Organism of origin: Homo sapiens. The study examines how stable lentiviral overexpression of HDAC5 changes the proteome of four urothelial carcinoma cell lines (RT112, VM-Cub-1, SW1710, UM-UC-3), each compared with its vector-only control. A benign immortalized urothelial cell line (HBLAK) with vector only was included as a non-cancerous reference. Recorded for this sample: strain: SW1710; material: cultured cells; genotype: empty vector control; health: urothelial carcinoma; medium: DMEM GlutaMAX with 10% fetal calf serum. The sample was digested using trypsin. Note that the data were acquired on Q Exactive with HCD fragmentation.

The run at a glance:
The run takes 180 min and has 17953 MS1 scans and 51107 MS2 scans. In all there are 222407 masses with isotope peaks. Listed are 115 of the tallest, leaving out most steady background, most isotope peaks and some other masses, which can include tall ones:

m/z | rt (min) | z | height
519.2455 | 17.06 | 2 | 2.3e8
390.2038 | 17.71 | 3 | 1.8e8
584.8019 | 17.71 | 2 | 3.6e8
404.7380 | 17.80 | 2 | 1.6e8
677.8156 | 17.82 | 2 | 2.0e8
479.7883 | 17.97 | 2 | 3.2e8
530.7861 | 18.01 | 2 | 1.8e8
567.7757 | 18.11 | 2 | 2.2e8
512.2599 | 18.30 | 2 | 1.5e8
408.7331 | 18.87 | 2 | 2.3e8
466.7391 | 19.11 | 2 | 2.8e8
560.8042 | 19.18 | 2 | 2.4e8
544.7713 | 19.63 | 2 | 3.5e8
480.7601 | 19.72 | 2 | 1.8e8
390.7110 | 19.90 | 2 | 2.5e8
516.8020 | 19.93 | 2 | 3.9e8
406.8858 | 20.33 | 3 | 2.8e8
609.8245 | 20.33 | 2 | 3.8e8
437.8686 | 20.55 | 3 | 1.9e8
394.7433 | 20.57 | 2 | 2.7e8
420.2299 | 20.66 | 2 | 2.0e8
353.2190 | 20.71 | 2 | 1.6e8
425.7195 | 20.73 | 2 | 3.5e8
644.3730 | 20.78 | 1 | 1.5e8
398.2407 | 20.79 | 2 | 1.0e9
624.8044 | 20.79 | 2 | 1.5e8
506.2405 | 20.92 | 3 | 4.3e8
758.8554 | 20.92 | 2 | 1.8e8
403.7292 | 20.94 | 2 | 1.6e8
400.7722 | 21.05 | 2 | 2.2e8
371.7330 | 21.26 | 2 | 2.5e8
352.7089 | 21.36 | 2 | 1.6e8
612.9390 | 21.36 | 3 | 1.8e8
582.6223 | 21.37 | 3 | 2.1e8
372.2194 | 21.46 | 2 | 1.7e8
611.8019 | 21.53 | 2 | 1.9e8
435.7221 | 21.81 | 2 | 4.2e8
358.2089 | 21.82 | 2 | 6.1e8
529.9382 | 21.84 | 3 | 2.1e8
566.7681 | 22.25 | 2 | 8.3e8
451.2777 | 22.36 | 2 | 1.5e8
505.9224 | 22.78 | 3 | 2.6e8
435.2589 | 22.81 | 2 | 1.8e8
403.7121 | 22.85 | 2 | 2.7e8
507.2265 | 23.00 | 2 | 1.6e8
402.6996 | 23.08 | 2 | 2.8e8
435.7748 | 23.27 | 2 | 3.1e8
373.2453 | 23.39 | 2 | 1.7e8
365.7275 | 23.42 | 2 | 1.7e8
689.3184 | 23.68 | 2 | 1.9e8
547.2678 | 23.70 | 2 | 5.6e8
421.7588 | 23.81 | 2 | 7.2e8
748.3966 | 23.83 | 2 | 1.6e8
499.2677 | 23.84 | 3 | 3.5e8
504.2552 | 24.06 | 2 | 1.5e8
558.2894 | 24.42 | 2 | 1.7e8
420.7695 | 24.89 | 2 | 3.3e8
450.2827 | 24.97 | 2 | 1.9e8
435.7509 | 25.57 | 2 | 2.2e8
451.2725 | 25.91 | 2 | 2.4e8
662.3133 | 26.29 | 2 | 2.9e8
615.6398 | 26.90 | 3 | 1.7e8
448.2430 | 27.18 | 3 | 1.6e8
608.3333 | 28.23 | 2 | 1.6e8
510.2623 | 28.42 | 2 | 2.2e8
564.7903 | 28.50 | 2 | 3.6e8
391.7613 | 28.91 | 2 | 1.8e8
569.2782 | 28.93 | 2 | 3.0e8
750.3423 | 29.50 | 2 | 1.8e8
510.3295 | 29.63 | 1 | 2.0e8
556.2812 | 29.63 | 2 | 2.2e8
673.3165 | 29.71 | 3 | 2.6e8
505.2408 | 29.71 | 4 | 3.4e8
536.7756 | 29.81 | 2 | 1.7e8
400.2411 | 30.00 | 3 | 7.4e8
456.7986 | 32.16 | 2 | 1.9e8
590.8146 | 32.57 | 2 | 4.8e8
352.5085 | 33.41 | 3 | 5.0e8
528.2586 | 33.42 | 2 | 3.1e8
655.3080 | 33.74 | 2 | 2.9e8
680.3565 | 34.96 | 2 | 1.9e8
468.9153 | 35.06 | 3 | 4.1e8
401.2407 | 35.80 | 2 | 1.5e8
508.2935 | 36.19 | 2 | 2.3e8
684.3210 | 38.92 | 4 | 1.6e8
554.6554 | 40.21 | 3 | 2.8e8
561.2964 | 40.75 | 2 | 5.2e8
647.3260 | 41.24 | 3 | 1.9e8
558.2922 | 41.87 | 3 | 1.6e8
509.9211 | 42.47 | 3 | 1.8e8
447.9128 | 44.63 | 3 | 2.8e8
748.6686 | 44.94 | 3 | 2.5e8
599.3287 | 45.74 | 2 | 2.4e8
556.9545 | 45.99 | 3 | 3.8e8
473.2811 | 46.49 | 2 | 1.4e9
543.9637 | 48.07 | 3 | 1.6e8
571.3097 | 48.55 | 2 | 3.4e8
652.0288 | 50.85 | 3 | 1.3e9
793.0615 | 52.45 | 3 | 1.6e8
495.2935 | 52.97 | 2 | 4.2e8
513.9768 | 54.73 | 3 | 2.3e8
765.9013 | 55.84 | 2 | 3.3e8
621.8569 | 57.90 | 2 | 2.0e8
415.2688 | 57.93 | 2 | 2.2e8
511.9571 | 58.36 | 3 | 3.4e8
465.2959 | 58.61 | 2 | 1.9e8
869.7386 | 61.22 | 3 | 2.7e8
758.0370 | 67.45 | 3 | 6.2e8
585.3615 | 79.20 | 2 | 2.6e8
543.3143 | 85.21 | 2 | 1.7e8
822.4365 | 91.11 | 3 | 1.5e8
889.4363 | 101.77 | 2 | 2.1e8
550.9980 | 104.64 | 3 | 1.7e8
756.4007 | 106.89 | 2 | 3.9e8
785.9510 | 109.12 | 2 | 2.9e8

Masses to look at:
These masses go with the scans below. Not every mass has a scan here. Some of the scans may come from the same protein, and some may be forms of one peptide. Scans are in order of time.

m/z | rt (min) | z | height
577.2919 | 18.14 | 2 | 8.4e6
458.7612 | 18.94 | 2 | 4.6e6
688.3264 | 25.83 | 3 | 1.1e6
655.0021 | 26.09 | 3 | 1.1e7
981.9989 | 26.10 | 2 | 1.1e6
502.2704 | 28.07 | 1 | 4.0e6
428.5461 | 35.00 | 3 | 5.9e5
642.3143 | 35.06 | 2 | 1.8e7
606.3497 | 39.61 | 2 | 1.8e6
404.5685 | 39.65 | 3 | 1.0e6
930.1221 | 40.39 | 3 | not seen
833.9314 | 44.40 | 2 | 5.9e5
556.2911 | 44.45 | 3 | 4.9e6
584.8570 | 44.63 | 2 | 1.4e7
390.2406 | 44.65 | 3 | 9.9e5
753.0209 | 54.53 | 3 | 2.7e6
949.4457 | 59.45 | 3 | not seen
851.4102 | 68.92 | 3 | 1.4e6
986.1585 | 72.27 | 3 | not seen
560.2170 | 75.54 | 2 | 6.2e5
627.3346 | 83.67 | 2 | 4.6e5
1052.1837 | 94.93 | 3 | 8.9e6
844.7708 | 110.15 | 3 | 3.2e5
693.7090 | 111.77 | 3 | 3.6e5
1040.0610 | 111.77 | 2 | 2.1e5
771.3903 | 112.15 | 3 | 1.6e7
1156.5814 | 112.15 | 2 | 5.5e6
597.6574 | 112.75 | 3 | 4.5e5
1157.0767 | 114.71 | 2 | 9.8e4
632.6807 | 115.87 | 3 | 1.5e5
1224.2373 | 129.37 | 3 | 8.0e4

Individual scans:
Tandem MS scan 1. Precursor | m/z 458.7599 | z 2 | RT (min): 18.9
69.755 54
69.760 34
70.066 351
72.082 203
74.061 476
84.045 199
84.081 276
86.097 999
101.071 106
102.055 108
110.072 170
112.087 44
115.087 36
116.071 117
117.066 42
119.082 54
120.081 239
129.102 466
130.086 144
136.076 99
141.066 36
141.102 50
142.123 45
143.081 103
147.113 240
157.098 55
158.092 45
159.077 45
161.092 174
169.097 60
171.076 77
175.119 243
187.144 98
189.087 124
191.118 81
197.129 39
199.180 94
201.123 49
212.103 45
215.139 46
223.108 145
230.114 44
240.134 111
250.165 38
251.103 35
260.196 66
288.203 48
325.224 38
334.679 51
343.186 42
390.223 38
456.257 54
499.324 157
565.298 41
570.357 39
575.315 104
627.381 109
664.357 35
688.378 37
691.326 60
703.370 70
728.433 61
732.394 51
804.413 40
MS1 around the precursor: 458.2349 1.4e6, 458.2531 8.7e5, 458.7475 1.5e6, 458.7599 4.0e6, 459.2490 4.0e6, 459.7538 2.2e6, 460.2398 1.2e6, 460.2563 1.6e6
Interpretation: TSTGAPAAIK (prob. 99%)
From: Macrophage-capping protein (CAPG, P40121)
Assignments: 70.066 [imm. P] | 74.061 [a1] | 84.081 [imm. K-NH3] | 86.097 [imm. L/I] | 115.087 [int AA-CO] | 129.102 [y1-H2O] | 130.086 [y1-NH3] | 141.066 [int TG-H2O] | 141.102 [int AP-CO] | 143.081 [int AA] | 147.113 [y1] | 159.077 [int TG] | 161.092 [a2] | 169.097 [int AP] | 171.076 [b2-H2O] | 189.087 [b2] | 212.103 [int TGA-H2O] | 230.114 [int TGA] | 240.134 [int APA] | 250.165 [y5²⁺] | 260.196 [y2] | 499.324 [y5] | 570.357 [y6] | 627.381 [y7] | 728.433 [y8]

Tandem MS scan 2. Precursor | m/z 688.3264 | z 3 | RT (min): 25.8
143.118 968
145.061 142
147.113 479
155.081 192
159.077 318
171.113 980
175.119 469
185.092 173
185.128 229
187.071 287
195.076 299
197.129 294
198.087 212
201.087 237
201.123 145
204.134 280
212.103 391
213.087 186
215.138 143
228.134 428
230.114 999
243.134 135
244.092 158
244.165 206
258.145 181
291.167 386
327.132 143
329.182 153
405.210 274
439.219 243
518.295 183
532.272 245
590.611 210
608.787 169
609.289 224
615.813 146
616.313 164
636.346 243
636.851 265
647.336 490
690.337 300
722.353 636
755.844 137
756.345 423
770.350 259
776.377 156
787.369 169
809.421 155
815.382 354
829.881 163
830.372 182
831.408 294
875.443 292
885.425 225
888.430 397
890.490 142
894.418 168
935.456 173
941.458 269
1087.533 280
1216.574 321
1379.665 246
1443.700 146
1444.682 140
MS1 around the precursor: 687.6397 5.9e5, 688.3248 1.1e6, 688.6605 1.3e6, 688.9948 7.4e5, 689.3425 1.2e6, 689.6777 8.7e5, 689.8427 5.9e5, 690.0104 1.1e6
Interpretation: no reliable match

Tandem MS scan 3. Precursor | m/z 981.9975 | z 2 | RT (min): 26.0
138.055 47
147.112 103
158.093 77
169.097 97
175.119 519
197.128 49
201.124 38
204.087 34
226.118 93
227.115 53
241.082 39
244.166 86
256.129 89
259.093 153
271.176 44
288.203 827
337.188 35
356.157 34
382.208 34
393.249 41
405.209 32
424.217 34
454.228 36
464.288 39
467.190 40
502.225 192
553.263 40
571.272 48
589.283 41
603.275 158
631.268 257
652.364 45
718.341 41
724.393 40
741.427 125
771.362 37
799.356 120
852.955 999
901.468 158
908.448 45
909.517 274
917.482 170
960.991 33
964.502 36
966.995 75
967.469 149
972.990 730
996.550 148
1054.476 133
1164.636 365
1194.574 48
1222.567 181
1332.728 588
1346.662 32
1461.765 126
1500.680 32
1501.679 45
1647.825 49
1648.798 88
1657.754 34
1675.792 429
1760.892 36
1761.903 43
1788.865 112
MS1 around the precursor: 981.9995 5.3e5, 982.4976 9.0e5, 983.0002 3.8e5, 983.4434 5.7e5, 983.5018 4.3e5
Interpretation: EESREPAPASPAPAGVEIR (prob. 99%)
From: Isoform LCRMP-4 of Dihydropyrimidinase-related protein 3 (DPYSL3, Q14195-2)
Assignments: 158.093 [y1-NH3] | 169.097 [int PA] | 175.119 [y1] | 226.118 [int PAG] | 241.082 [b2-H2O] | 256.129 [int PAS] | 259.093 [b2] | 271.176 [y2-NH3] | 288.203 [y2] | 337.188 [int PAPA] | 424.217 [int PAPAS] | 454.228 [int PAGVE] | 502.225 [b4] | 603.275 [b12-NH3²⁺] | 631.268 [b5] | 724.393 [y7-NH3] | 741.427 [y7] | 771.362 [a7] | 799.356 [b7] | 852.955 [y17²⁺] | 909.517 [y9] | 917.482 [y18²⁺] | 972.990 [parent-H2O²⁺] | 996.550 [y10] | 1054.476 [b10] | 1164.636 [y12] | 1194.574 [a12] | 1222.567 [b12] | 1332.728 [y14] | 1461.765 [y15] | 1675.792 [b17] | 1760.892 [a18] | 1761.903 [a18 isotope] | 1788.865 [b18]

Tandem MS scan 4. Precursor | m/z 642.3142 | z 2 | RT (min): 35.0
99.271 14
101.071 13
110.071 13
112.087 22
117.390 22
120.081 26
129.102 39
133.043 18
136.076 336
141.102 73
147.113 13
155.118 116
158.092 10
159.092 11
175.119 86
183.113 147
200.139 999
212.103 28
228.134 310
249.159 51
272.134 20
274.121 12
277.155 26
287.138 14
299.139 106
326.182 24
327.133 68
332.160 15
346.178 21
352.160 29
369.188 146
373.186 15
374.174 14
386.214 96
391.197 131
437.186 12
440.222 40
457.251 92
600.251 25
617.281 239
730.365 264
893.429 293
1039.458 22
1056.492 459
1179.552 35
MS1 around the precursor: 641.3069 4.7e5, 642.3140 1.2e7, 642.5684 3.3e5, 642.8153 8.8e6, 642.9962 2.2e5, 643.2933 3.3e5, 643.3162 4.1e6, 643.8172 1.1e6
Interpretation: NIYYLC(+57.02)APNR (prob. 99%)
From: Heat shock protein 75 kDa, mitochondrial (TRAP1, Q12931)
Assignments: 112.087 [imm. R-NH3] | 133.043 [imm. C(cam)] | 136.076 [imm. Y] | 158.092 [y1-NH3] | 175.119 [y1] | 200.139 [a2] | 212.103 [int PN] | 228.134 [b2] | 249.159 [int IY-CO] | 272.134 [y2-NH3] | 274.121 [int LC(+57.02)] | 277.155 [int IY] | 299.139 [int YY-CO] | 327.133 [int YY] | 369.188 [y3-NH3] | 373.186 [b3-H2O] | 374.174 [b3-NH3] | 386.214 [y3] | 391.197 [b3] | 437.186 [int YLC(+57.02)] | 440.222 [y4-NH3] | 457.251 [y4] | 600.251 [y5-NH3] | 617.281 [y5] | 730.365 [y6] | 893.429 [y7] | 1039.458 [y8-NH3] | 1056.492 [y8]

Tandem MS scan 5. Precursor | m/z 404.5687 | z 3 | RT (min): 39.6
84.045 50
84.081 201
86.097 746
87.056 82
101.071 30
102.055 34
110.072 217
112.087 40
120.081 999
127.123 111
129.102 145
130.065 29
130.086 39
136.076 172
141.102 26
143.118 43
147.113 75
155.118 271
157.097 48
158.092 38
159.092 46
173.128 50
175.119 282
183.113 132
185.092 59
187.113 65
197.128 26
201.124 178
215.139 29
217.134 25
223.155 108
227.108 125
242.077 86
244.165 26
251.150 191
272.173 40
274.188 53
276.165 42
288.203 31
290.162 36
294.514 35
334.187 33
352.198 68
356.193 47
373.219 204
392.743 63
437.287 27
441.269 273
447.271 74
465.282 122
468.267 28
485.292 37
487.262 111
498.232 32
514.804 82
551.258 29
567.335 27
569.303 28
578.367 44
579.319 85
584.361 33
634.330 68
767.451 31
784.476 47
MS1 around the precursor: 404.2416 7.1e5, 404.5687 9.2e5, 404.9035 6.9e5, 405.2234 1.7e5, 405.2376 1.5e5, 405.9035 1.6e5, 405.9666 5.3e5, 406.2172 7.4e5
Interpretation: HITLIFNPTR (prob. 99%)
From: BOS complex subunit NOMO1 (NOMO1, Q15155) (or a close relative)
Assignments: 86.097 [imm. L/I] | 87.056 [imm. N] | 110.072 [imm. H] | 112.087 [imm. R-NH3] | 120.081 [imm. F] | 158.092 [y1-NH3] | 175.119 [y1] | 187.113 [y3²⁺] | 197.128 [int IT-H2O] | 215.139 [int IT] | 223.155 [a2] | 251.150 [b2] | 276.165 [y2] | 334.187 [b3-H2O] | 352.198 [b3] | 356.193 [y3-NH3] | 373.219 [y3] | 437.287 [a4] | 447.271 [b4-H2O] | 465.282 [b4] | 487.262 [y4] | 578.367 [b5] | 634.330 [y5]

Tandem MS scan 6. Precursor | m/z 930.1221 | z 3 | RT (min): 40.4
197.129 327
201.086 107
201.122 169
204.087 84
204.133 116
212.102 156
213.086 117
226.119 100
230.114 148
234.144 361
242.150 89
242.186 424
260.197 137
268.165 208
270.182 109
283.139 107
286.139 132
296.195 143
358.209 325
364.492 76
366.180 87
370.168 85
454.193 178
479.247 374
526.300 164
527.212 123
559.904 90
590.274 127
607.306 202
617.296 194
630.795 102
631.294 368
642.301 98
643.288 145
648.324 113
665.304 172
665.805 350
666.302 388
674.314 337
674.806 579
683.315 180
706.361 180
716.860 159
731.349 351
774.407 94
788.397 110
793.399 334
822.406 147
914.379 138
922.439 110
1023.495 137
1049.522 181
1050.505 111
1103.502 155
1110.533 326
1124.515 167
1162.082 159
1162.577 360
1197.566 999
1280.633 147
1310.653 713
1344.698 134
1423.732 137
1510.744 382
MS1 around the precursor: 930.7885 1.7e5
Interpretation: QTAEDKEEPLHSIISSTESVQGSTSK (prob. 99%)
From: Heat shock protein 75 kDa, mitochondrial (TRAP1, Q12931)
Assignments: 201.086 [int AE] | 201.122 [int SI] | 212.102 [b2-H2O] | 213.086 [b2-NH3] | 230.114 [b2] | 234.144 [y2] | 283.139 [b3-H2O] | 479.247 [y5] | 527.212 [b5-H2O] | 590.274 [y6-NH3] | 607.306 [y6] | 630.795 [b11-H2O²⁺] | 631.294 [b11-NH3²⁺] | 674.314 [b12-H2O²⁺] | 674.806 [b12-NH3²⁺] | 683.315 [b12²⁺] | 706.361 [y7] | 731.349 [b13-NH3²⁺] | 793.399 [y8] | 914.379 [b8-NH3] | 922.439 [y9] | 1023.495 [y10] | 1049.522 [y20-H2O²⁺] | 1110.533 [y11] | 1124.515 [b10-NH3] | 1197.566 [y12] | 1310.653 [y13] | 1423.732 [y14] | 1510.744 [y15]

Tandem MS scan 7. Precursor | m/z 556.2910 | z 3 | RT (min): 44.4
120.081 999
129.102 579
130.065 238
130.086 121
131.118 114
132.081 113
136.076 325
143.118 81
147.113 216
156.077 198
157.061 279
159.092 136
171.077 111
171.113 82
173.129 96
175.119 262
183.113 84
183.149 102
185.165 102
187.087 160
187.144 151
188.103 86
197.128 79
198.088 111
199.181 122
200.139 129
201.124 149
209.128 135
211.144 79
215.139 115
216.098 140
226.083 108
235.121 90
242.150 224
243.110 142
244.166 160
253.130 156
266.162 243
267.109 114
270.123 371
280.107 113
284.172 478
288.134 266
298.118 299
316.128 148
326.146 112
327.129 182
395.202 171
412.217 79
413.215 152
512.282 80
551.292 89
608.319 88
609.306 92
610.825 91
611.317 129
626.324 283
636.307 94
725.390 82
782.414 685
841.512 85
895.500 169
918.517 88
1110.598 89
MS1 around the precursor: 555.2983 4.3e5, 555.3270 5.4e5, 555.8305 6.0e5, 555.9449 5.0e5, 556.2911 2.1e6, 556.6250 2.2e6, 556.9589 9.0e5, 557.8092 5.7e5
Interpretation: EWIQNTLGVNVEHK (prob. 99%)
From: Alkyldihydroxyacetonephosphate synthase, peroxisomal (AGPS, O00116)
Assignments: 129.102 [y1-H2O] | 130.086 [y1-NH3] | 147.113 [y1] | 159.092 [imm. W] | 266.162 [y2-H2O] | 284.172 [y2] | 288.134 [a2] | 298.118 [b2-H2O] | 316.128 [b2] | 395.202 [y3-H2O] | 413.215 [y3] | 512.282 [y4] | 608.319 [y5-H2O] | 610.825 [y11-H2O²⁺] | 611.317 [y11-NH3²⁺] | 626.324 [y5] | 725.390 [y6] | 782.414 [y7] | 895.500 [y8] | 1110.598 [y10]

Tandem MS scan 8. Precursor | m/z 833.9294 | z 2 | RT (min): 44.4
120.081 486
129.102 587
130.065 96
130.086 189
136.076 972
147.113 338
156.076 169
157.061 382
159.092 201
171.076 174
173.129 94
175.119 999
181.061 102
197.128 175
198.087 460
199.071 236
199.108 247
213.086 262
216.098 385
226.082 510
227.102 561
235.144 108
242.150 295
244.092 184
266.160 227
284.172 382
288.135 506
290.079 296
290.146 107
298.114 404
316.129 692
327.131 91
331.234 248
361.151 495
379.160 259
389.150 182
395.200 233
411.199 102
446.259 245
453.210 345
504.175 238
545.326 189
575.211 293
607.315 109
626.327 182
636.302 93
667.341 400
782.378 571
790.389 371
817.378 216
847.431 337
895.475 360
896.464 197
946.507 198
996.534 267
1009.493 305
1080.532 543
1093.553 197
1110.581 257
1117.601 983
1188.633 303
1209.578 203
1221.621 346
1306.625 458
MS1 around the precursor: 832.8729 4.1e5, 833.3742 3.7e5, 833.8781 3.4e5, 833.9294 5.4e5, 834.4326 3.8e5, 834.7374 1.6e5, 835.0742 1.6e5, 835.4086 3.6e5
The same neutral mass as scan 7, at another charge and at about the same time. The peaks in common include that scan's b2, y1, y2, y5 and y10.
Interpretation: EWIQNTLGVNVEHK (prob. 90%)
From: Alkyldihydroxyacetonephosphate synthase, peroxisomal (AGPS, O00116)
Assignments: 129.102 [y1-H2O] | 130.086 [y1-NH3] | 147.113 [y1] | 159.092 [imm. W] | 266.160 [y2-H2O] | 284.172 [y2] | 288.135 [a2] | 298.114 [b2-H2O] | 316.129 [b2] | 395.200 [y3-H2O] | 411.199 [b3-H2O] | 626.327 [y5] | 996.534 [y9] | 1093.553 [y10-NH3] | 1110.581 [y10] | 1221.621 [y11-NH3]

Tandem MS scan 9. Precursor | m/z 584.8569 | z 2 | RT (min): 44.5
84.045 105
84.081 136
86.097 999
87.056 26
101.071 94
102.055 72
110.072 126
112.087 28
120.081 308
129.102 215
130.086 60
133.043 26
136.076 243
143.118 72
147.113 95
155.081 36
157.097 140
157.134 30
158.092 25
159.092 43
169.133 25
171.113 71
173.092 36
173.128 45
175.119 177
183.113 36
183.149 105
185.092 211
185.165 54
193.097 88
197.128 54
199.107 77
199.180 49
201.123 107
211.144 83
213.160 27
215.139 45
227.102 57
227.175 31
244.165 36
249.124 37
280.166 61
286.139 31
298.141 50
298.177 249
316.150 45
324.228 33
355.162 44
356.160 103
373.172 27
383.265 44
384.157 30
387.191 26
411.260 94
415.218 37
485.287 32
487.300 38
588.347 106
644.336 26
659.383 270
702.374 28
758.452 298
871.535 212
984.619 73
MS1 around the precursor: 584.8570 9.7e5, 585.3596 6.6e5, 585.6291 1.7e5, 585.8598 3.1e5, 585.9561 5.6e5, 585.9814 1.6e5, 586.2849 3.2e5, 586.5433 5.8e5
Interpretation: SPILVATAVAAR (prob. 99%)
From: ATP-dependent RNA helicase DDX3X (DDX3X, O00571) (or a close relative)
Assignments: 86.097 [imm. L/I] | 112.087 [imm. R-NH3] | 143.118 [int VA-CO] | 155.081 [int AT-H2O] | 157.097 [a2] | 158.092 [y1-NH3] | 171.113 [int VA] | 173.092 [int AT] | 175.119 [y1] | 183.149 [int PI-CO] | 185.092 [b2] | 185.165 [int LV-CO] | 199.180 [int IL-CO] | 211.144 [int PI] | 213.160 [int LV] | 227.175 [int IL] | 280.166 [b3-H2O] | 298.177 [b3] | 324.228 [int PIL] | 383.265 [a4] | 411.260 [b4] | 487.300 [y5] | 588.347 [y6] | 659.383 [y7] | 758.452 [y8] | 871.535 [y9] | 984.619 [y10]

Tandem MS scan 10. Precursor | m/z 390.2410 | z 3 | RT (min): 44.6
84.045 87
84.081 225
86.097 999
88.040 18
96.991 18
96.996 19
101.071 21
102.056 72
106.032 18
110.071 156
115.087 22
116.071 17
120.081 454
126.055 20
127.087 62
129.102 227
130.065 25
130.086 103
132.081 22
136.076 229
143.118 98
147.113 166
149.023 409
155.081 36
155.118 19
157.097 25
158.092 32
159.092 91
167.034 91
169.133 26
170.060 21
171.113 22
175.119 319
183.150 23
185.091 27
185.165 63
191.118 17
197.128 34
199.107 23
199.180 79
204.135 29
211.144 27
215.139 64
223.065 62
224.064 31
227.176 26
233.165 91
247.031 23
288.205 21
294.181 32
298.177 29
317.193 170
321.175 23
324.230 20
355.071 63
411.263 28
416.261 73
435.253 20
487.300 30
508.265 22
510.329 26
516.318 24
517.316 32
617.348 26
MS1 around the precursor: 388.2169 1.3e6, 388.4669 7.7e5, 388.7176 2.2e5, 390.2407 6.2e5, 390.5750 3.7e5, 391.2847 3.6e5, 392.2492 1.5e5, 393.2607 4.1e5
The same neutral mass as scan 9, in a different charge state and at about the same time. Shared peaks include scan 9's b2, b3, b4, y1 and y5.
Interpretation: SPILVATAVAAR (prob. 99%)
From: ATP-dependent RNA helicase DDX3X (DDX3X, O00571) (or a close relative)
Assignments: 86.097 [imm. L/I] | 157.097 [a2] | 158.092 [y1-NH3] | 175.119 [y1] | 185.091 [b2] | 298.177 [b3] | 317.193 [y3] | 324.230 [int PIL] | 411.263 [b4] | 416.261 [y4] | 487.300 [y5] | 510.329 [b5]

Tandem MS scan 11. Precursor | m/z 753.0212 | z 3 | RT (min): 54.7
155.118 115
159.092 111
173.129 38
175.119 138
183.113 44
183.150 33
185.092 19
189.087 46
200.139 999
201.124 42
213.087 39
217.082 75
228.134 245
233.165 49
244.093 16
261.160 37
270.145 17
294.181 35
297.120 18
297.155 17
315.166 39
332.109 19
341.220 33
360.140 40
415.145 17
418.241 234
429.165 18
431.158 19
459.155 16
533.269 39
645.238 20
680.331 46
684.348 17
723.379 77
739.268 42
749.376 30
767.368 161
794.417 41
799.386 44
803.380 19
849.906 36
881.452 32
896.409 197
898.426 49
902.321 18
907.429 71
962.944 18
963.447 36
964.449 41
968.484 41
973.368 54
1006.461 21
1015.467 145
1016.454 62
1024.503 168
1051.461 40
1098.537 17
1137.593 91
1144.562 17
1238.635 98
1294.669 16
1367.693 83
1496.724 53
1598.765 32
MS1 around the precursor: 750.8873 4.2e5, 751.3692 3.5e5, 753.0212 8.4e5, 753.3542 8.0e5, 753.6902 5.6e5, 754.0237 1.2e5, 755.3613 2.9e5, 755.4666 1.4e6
Interpretation: (+57.02)-GLSEDTTEETLKESFDGSVR (prob. 70%)
From: Nucleolin (NCL, P19338), if the peptide is right
Assignments: 173.129 [int LS-CO] | 175.119 [y1] | 183.113 [int LS-H2O] | 189.087 [int SE-CO] | 200.139 [a2] | 201.124 [int LS] | 217.082 [int SE] | 228.134 [b2] | 297.155 [b3-H2O] | 315.166 [b3] | 332.109 [int SED] | 360.140 [int TEE] | 418.241 [y4] | 533.269 [y5] | 680.331 [y6] | 684.348 [y12²⁺] | 767.368 [y7] | 799.386 [y14²⁺] | 849.906 [y15²⁺] | 896.409 [y8] | 898.426 [y16-H2O²⁺] | 907.429 [y16²⁺] | 962.944 [y17-H2O²⁺] | 963.447 [y17-NH3²⁺] | 1006.461 [y18-H2O²⁺] | 1015.467 [y18²⁺] | 1024.503 [y9] | 1137.593 [y10] | 1238.635 [y11] | 1367.693 [y12] | 1496.724 [y13]

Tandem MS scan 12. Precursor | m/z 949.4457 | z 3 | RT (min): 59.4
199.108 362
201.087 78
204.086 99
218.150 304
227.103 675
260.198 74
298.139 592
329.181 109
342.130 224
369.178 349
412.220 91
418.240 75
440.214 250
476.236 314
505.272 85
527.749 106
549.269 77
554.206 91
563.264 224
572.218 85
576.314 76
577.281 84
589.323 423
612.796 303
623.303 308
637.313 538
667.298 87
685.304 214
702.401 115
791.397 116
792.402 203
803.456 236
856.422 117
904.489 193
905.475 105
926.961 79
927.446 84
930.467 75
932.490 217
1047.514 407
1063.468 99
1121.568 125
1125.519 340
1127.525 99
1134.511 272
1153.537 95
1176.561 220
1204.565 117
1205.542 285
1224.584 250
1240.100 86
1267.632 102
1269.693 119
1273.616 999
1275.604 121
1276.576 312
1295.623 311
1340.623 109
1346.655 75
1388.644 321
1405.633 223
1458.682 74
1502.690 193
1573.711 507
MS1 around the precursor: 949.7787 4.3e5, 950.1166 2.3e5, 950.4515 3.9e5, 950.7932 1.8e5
Interpretation: APEAAAAEREEVAYDPEDETILEEAK (prob. 99%)
From: Death-inducer obliterator 1 (DIDO1, Q9BTC0)
Assignments: 199.108 [int PE-CO] | 201.087 [int EA] | 218.150 [y2] | 227.103 [int PE] | 298.139 [b3] | 329.181 [y3-H2O] | 342.130 [int DPE] | 369.178 [b4] | 412.220 [a5] | 440.214 [b5] | 476.236 [y4] | 563.264 [b11²⁺] | 572.218 [int PEDET] | 589.323 [y5] | 612.796 [b12²⁺] | 637.313 [y11²⁺] | 685.304 [int PEDETI] | 702.401 [y6] | 803.456 [y7] | 932.490 [y8] | 1047.514 [y9] | 1125.519 [b11] | 1176.561 [y10] | 1224.584 [b12] | 1267.632 [a13] | 1273.616 [y11] | 1295.623 [b13] | 1388.644 [y12] | 1458.682 [b14] | 1573.711 [b15]

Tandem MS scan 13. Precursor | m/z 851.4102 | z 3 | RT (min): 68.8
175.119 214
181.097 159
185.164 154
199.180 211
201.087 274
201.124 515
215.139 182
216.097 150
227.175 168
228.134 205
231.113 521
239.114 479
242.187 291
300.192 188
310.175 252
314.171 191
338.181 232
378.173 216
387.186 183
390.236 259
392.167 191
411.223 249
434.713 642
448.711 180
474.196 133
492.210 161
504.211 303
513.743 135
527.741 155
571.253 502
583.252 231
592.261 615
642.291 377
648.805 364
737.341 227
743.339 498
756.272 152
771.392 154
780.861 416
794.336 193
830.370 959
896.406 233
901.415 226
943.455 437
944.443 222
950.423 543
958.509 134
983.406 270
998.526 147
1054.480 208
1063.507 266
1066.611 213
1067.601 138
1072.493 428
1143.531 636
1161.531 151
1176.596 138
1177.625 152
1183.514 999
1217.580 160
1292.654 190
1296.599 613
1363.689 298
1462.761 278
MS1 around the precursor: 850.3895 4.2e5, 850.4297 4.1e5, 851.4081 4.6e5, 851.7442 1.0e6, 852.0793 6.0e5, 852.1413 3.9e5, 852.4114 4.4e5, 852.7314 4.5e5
Interpretation: SIVQGC(+57.02)HNSAELIAEISTAC(+57.02)TYK (prob. 99%)
From: Beta-1-syntrophin (SNTB1, Q13884)
Assignments: 199.180 [int LI-CO] | 201.087 [int AE] | 201.124 [b2] | 227.175 [int LI] | 228.134 [int VQ] | 300.192 [b3] | 310.175 [y2] | 314.171 [int AEL] | 411.223 [y3] | 448.711 [b8²⁺] | 527.741 [b10²⁺] | 571.253 [y4] | 583.252 [b11-H2O²⁺] | 592.261 [b11²⁺] | 642.291 [y5] | 648.805 [b12²⁺] | 743.339 [y6] | 830.370 [y7] | 896.406 [b8] | 943.455 [y8] | 1054.480 [b10] | 1072.493 [y9] | 1143.531 [y10] | 1183.514 [b11] | 1296.599 [b12]

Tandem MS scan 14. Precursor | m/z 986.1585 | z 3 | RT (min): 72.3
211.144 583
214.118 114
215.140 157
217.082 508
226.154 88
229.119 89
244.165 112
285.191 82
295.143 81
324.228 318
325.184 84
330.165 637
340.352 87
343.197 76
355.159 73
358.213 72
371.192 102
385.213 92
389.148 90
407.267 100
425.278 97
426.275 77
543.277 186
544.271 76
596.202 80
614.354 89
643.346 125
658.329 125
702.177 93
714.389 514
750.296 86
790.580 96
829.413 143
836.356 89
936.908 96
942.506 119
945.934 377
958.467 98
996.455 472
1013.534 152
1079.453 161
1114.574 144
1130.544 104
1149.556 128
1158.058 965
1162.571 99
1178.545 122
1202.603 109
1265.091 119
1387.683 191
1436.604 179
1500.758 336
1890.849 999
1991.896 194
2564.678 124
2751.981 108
Interpretation: TDIVGGVPIITPTQKEEVNEC(+57.02)GESIDR (prob. 90%)
From: Pleckstrin homology domain-containing family A member 1 (PLEKHA1, Q9HB21)
Assignments: 211.144 [int PI] | 214.118 [int VN] | 215.140 [int IT] | 217.082 [b2] | 229.119 [int DI] | 324.228 [int PII] | 330.165 [b3] | 425.278 [int PIIT] | 543.277 [b6] | 836.356 [y7] | 945.934 [y16²⁺] | 996.455 [y17²⁺] | 1079.453 [y9] | 1149.556 [y20-NH3²⁺] | 1158.058 [y20²⁺] | 1436.604 [y12] | 1890.849 [y16] | 1991.896 [y17]

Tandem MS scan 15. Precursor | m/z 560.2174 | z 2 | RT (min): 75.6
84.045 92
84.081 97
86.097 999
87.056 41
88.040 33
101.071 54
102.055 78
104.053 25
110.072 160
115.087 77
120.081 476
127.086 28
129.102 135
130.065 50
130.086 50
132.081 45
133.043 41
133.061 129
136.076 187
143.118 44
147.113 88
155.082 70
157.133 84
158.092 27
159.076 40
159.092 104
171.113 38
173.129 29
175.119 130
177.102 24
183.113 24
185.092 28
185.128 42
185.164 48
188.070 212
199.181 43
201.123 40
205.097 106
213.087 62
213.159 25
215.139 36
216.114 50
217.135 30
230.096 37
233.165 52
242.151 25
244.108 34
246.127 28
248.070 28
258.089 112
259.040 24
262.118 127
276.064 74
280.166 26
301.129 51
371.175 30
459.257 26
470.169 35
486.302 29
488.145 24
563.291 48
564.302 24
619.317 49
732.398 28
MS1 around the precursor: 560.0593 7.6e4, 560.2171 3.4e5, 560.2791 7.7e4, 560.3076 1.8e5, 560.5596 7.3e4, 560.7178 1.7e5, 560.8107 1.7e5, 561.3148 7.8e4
Interpretation: DC(+57.02)PDPC(+57.02)IGW (prob. 99%)
From: Acid ceramidase (ASAH1, Q13510)
Assignments: 86.097 [imm. L/I] | 88.040 [a1] | 133.043 [imm. C(cam)] | 159.092 [imm. W] | 205.097 [y1] | 244.108 [y2-H2O] | 248.070 [a2] | 262.118 [y2] | 276.064 [b2] | 371.175 [int PC(+57.02)I] | 470.169 [int C(+57.02)PDP] | 488.145 [b4]

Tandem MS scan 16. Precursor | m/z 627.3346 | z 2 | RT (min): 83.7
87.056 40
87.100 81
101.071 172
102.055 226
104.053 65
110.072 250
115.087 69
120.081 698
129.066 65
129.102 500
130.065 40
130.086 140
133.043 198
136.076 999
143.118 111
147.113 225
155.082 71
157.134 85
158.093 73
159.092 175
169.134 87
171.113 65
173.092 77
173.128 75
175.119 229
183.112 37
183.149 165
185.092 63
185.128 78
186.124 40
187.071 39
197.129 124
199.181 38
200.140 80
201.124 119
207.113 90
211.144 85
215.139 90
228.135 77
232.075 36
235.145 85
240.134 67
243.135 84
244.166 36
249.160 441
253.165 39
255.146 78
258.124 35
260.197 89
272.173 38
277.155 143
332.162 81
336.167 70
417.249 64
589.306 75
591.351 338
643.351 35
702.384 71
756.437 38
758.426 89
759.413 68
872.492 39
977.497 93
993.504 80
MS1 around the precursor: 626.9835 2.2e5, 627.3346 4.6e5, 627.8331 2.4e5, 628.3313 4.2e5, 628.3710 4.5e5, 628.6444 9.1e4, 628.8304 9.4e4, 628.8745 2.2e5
Interpretation: LYAWEPSFLK (prob. 90%)
From: ATP-binding cassette sub-family C member 3 (ABCC3, O15438)
Assignments: 102.055 [imm. E] | 120.081 [imm. F] | 129.102 [y1-H2O] | 130.086 [y1-NH3] | 136.076 [imm. Y] | 147.113 [y1] | 159.092 [imm. W] | 185.092 [int PS] | 249.160 [a2] | 258.124 [int AW] | 260.197 [y2] | 277.155 [b2] | 332.162 [int PSF] | 591.351 [y5] | 702.384 [y6-H2O]

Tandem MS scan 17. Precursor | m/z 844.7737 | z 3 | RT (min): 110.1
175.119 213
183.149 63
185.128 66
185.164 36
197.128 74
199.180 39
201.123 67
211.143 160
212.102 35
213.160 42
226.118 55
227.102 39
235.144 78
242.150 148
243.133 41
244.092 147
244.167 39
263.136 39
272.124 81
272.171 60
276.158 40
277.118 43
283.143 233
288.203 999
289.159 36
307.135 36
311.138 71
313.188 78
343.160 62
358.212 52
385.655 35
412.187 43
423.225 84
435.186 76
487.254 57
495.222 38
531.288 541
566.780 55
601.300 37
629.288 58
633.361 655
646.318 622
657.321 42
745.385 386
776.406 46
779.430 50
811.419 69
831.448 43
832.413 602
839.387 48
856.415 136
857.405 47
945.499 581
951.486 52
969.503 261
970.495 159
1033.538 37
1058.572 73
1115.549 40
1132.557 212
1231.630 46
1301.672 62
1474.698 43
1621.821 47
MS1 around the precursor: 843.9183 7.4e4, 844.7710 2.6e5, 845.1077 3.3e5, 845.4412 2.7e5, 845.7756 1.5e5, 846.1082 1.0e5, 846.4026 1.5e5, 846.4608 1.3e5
Interpretation: GLAADQTQALYVGDAILSVN(+0.98)GADLR (prob. 99%)
From: Beta-1-syntrophin (SNTB1, Q13884)
Assignments: 175.119 [y1] | 185.128 [int LA] | 201.123 [int LS] | 235.144 [int YV-CO] | 242.150 [b3] | 244.092 [int DQ] | 263.136 [int YV] | 272.124 [int VGD] | 288.203 [y2] | 313.188 [b4] | 343.160 [int VGDA] | 435.186 [int YVGD] | 531.288 [y5] | 629.288 [y6-NH3] | 646.318 [y6] | 657.321 [b7] | 745.385 [y7] | 832.413 [y8] | 839.387 [b9-NH3] | 856.415 [b9] | 945.499 [y9] | 951.486 [b10-H2O] | 969.503 [b10] | 1058.572 [y10] | 1115.549 [b11-NH3] | 1132.557 [b11] | 1231.630 [b12] | 1301.672 [y13] | 1474.698 [b15]

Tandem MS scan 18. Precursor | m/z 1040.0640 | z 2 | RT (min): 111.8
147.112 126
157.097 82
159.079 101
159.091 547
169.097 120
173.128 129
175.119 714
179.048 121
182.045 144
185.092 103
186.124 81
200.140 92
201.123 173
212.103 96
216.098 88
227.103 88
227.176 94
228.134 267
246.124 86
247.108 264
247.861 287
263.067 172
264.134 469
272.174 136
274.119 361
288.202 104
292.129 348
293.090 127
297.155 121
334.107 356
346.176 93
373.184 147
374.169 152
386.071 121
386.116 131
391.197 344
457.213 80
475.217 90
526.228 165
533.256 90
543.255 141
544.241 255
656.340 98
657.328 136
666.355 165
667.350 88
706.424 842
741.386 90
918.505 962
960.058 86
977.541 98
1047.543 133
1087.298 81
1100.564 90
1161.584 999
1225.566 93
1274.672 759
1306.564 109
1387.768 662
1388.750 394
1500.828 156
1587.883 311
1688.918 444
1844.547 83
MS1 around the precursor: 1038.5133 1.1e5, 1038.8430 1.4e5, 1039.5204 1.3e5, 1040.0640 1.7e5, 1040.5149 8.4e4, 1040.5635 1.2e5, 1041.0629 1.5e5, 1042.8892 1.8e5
Interpretation: QYVTSLLLNEPDGTFLLR (prob. 99%)
From: Signal transducer and activator of transcription 6 (STAT6, P42226)
Assignments: 173.128 [int VT-CO] | 175.119 [y1] | 200.140 [int LN-CO] | 201.123 [int VT] | 227.103 [int EP] | 227.176 [int LL] | 228.134 [int LN] | 264.134 [a2] | 274.119 [b2-H2O] | 288.202 [y2] | 292.129 [b2] | 373.184 [b3-H2O] | 374.169 [b3-NH3] | 391.197 [b3] | 475.217 [b4-NH3] | 706.424 [y6] | 918.505 [y8] | 1047.543 [y9] | 1161.584 [y10] | 1274.672 [y11] | 1387.768 [y12] | 1500.828 [y13] | 1587.883 [y14] | 1688.918 [y15]

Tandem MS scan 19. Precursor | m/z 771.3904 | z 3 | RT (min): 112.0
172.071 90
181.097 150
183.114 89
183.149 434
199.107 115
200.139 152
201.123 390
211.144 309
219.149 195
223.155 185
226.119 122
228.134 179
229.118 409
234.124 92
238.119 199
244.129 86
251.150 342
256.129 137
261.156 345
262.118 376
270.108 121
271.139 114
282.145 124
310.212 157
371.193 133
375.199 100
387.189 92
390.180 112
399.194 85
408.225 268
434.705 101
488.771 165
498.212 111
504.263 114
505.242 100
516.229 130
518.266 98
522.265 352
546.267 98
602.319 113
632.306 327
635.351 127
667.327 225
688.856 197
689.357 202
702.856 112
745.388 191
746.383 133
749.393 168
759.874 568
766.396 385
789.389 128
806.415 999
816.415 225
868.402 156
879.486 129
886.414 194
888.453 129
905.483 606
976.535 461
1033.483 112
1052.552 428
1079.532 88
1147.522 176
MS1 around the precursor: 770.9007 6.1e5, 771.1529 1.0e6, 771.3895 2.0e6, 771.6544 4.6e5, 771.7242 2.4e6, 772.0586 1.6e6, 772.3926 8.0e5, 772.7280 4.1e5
Interpretation: VEGTEPTTAFNLFVGNLNFNK (prob. 99%)
From: Nucleolin (NCL, P19338)
Assignments: 172.071 [int GN] | 181.097 [int PT-H2O] | 199.107 [int PT] | 200.139 [int NL-CO] | 201.123 [a2] | 228.134 [int NL] | 229.118 [b2] | 234.124 [int FN-CO] | 244.129 [y2-NH3] | 261.156 [y2] | 262.118 [int FN] | 271.139 [int VGN] | 371.193 [int PTTA] | 375.199 [y6²⁺] | 387.189 [b4] | 408.225 [y3] | 505.242 [y4-NH3] | 516.229 [b5] | 518.266 [y9-NH3²⁺] | 522.265 [y4] | 632.306 [int PTTAFN] | 635.351 [y5] | 749.393 [y6] | 789.389 [y7-NH3] | 806.415 [y7] | 868.402 [b9-H2O] | 886.414 [b9] | 888.453 [y8-NH3] | 905.483 [y8] | 1033.483 [b10] | 1052.552 [y9] | 1147.522 [b11]

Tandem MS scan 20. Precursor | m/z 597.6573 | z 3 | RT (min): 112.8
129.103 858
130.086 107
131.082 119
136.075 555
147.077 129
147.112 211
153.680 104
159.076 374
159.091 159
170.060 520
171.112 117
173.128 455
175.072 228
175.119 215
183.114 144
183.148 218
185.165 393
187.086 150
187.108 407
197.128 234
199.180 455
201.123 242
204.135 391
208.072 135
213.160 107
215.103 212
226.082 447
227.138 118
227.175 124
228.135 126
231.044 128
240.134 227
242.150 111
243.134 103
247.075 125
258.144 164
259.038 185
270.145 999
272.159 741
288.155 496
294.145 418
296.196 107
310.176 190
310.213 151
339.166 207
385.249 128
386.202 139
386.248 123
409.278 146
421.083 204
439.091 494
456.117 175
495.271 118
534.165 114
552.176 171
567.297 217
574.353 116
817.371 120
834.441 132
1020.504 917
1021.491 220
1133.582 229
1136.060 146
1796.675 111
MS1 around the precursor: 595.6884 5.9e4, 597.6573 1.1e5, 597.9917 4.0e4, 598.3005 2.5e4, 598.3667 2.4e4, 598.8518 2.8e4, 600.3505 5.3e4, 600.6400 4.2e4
Interpretation: SSLVSALLGEMEKLEGK (prob. 99%)
From: ATP-binding cassette sub-family C member 3 (ABCC3, O15438)
Assignments: 129.103 [y1-H2O] | 130.086 [y1-NH3] | 147.077 [a2] | 147.112 [y1] | 175.072 [b2] | 187.108 [y2-NH3] | 204.135 [y2] | 240.134 [int VSA-H2O] | 258.144 [int VSA] | 270.145 [b3-H2O] | 272.159 [int SAL] | 288.155 [b3] | 567.297 [y10²⁺] | 574.353 [y5] | 834.441 [y7] | 1020.504 [y9] | 1133.582 [y10]

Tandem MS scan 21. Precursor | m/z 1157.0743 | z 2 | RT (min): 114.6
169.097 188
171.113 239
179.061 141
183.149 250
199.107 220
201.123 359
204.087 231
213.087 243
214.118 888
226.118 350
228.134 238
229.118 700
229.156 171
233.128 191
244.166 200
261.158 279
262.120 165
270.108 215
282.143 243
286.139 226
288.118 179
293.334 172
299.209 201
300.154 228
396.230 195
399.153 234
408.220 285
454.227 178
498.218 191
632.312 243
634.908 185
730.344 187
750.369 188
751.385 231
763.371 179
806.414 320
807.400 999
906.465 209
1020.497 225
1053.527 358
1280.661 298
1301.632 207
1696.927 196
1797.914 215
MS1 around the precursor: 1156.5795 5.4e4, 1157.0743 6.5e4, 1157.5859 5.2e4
Against scan 19, this peptide measures about 0.98 Da heavier. Shared peaks include that scan's b2, y2 and y3. Moved by the same mass: that scan's y6 to 750.369, y7 to 807.400, y8 to 906.465, y9 to 1053.527.
Interpretation: VEGTEPTTAFNLFVGNLN(+0.98)FNK (prob. 55%) or VEGTEPTTAFNLFVGN(+0.98)LNFNK (prob. 40%)
From: Nucleolin (NCL, P19338)
Assignments, taking the likeliest candidate: 201.123 [a2] | 229.118 [b2] | 261.158 [y2] | 270.108 [int EGT-H2O] | 282.143 [int PTT-H2O] | 286.139 [b3] | 288.118 [int EGT] | 300.154 [int PTT] | 408.220 [y3] | 498.218 [b5-H2O] | 750.369 [y6] | 807.400 [y7] | 906.465 [y8] | 1053.527 [y9] | 1280.661 [y11] | 1797.914 [y16]

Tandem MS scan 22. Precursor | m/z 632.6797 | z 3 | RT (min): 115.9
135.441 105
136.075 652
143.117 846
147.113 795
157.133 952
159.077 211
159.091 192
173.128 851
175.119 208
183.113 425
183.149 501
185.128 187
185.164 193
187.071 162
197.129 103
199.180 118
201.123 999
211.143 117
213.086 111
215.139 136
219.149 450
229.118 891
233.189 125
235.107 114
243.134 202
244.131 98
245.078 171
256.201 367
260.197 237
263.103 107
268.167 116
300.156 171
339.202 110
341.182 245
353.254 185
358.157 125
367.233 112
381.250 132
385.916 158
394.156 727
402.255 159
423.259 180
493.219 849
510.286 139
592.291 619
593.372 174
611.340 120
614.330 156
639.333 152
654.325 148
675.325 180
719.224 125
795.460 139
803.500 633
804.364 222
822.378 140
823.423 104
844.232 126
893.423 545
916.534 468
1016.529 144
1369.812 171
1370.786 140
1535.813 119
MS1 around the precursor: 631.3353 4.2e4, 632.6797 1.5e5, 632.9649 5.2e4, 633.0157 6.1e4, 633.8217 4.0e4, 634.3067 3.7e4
Interpretation: C(+39.99)LHVVTEAVTPLGIYLK (prob. 70%)
From: N-terminal kinase-like protein (SCYL1, Q96KG9), if the peptide is right
Assignments: 136.075 [imm. Y] | 147.113 [y1] | 260.197 [y2] | 268.167 [int PLG] | 300.156 [int EAV] | 381.250 [int PLGI] | 394.156 [b3] | 402.255 [y7²⁺] | 423.259 [y3] | 493.219 [b4] | 592.291 [b5] | 593.372 [y5] | 675.325 [b6-H2O] | 803.500 [y7] | 804.364 [b7-H2O] | 822.378 [b7] | 893.423 [b8]

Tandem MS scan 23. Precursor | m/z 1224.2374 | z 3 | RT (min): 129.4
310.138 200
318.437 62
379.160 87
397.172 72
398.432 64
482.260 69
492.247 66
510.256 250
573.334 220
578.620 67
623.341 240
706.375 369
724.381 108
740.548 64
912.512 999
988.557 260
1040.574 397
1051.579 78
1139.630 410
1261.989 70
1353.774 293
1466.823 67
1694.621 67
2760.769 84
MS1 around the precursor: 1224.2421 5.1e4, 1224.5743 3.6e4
Interpretation: NTDDDDDDC(+57.02)GTIDELPPDSLITLVQPELPTLSR with an M+1 precursor (prob. 55%)
From: HEAT repeat-containing protein 5B (HEATR5B, Q9P2D3), if the peptide is right
Assignments: 310.138 [int PPD] | 397.172 [int PPDS] | 510.256 [int PPDSL] | 573.334 [y5] | 623.341 [int PPDSLI] | 912.512 [y8] | 988.557 [y18²⁺] | 1040.574 [y9] | 1139.630 [y10] | 1353.774 [y12] | 1694.621 [b15]

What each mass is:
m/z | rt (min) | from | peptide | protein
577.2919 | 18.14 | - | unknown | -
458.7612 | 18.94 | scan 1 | TSTGAPAAIK | CAPG
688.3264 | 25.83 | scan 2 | unknown | -
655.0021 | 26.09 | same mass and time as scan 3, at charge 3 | EESREPAPASPAPAGVEIR | DPYSL3
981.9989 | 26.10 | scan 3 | EESREPAPASPAPAGVEIR | DPYSL3
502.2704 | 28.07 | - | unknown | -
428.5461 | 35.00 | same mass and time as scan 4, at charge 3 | NIYYLC(+57.02)APNR | TRAP1
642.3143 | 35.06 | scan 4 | NIYYLC(+57.02)APNR | TRAP1
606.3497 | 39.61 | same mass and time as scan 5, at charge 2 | HITLIFNPTR | NOMO1 (or a close relative)
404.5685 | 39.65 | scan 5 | HITLIFNPTR | NOMO1 (or a close relative)
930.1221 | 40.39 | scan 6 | QTAEDKEEPLHSIISSTESVQGSTSK | TRAP1
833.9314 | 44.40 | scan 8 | EWIQNTLGVNVEHK | AGPS
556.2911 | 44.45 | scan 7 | EWIQNTLGVNVEHK | AGPS
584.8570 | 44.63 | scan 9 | SPILVATAVAAR | DDX3X (or a close relative)
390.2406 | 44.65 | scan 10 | SPILVATAVAAR | DDX3X (or a close relative)
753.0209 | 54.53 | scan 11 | (+57.02)-GLSEDTTEETLKESFDGSVR (uncertain) | NCL, if the peptide is right
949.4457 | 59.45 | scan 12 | APEAAAAEREEVAYDPEDETILEEAK | DIDO1
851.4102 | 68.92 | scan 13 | SIVQGC(+57.02)HNSAELIAEISTAC(+57.02)TYK | SNTB1
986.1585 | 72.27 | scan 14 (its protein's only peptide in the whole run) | TDIVGGVPIITPTQKEEVNEC(+57.02)GESIDR | PLEKHA1 (rests on one peptide)
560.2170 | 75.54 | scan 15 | DC(+57.02)PDPC(+57.02)IGW | ASAH1
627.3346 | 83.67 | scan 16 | LYAWEPSFLK | ABCC3
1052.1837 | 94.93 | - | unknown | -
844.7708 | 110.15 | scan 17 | GLAADQTQALYVGDAILSVN(+0.98)GADLR | SNTB1
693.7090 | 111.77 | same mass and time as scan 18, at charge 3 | QYVTSLLLNEPDGTFLLR | STAT6
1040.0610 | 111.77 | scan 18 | QYVTSLLLNEPDGTFLLR | STAT6
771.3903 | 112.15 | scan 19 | VEGTEPTTAFNLFVGNLNFNK | NCL
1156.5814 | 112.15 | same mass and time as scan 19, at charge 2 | VEGTEPTTAFNLFVGNLNFNK | NCL
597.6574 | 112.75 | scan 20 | SSLVSALLGEMEKLEGK | ABCC3
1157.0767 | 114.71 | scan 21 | VEGTEPTTAFNLFVGNLN(+0.98)FNK (site uncertain) | NCL
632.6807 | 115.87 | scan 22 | C(+39.99)LHVVTEAVTPLGIYLK (uncertain) | SCYL1, if the peptide is right
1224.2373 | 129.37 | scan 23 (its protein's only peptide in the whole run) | NTDDDDDDC(+57.02)GTIDELPPDSLITLVQPELPTLSR with an M+1 precursor (uncertain) | HEATR5B, if the peptide is right (rests on one peptide)

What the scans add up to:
- Scans 4 and 6: 2 peptides of Heat shock protein 75 kDa, mitochondrial (TRAP1, Q12931). These scans cover residues 62-87 and 496-505 of its 704 residues.
- Scans 13 and 17: 2 peptides of Beta-1-syntrophin (SNTB1, Q13884). These scans cover residues 145-169 and 427-449 of its 538 residues.
- Scans 16 and 20: 2 peptides of ATP-binding cassette sub-family C member 3 (ABCC3, O15438). These scans cover residues 503-512 and 668-684 of its 1527 residues.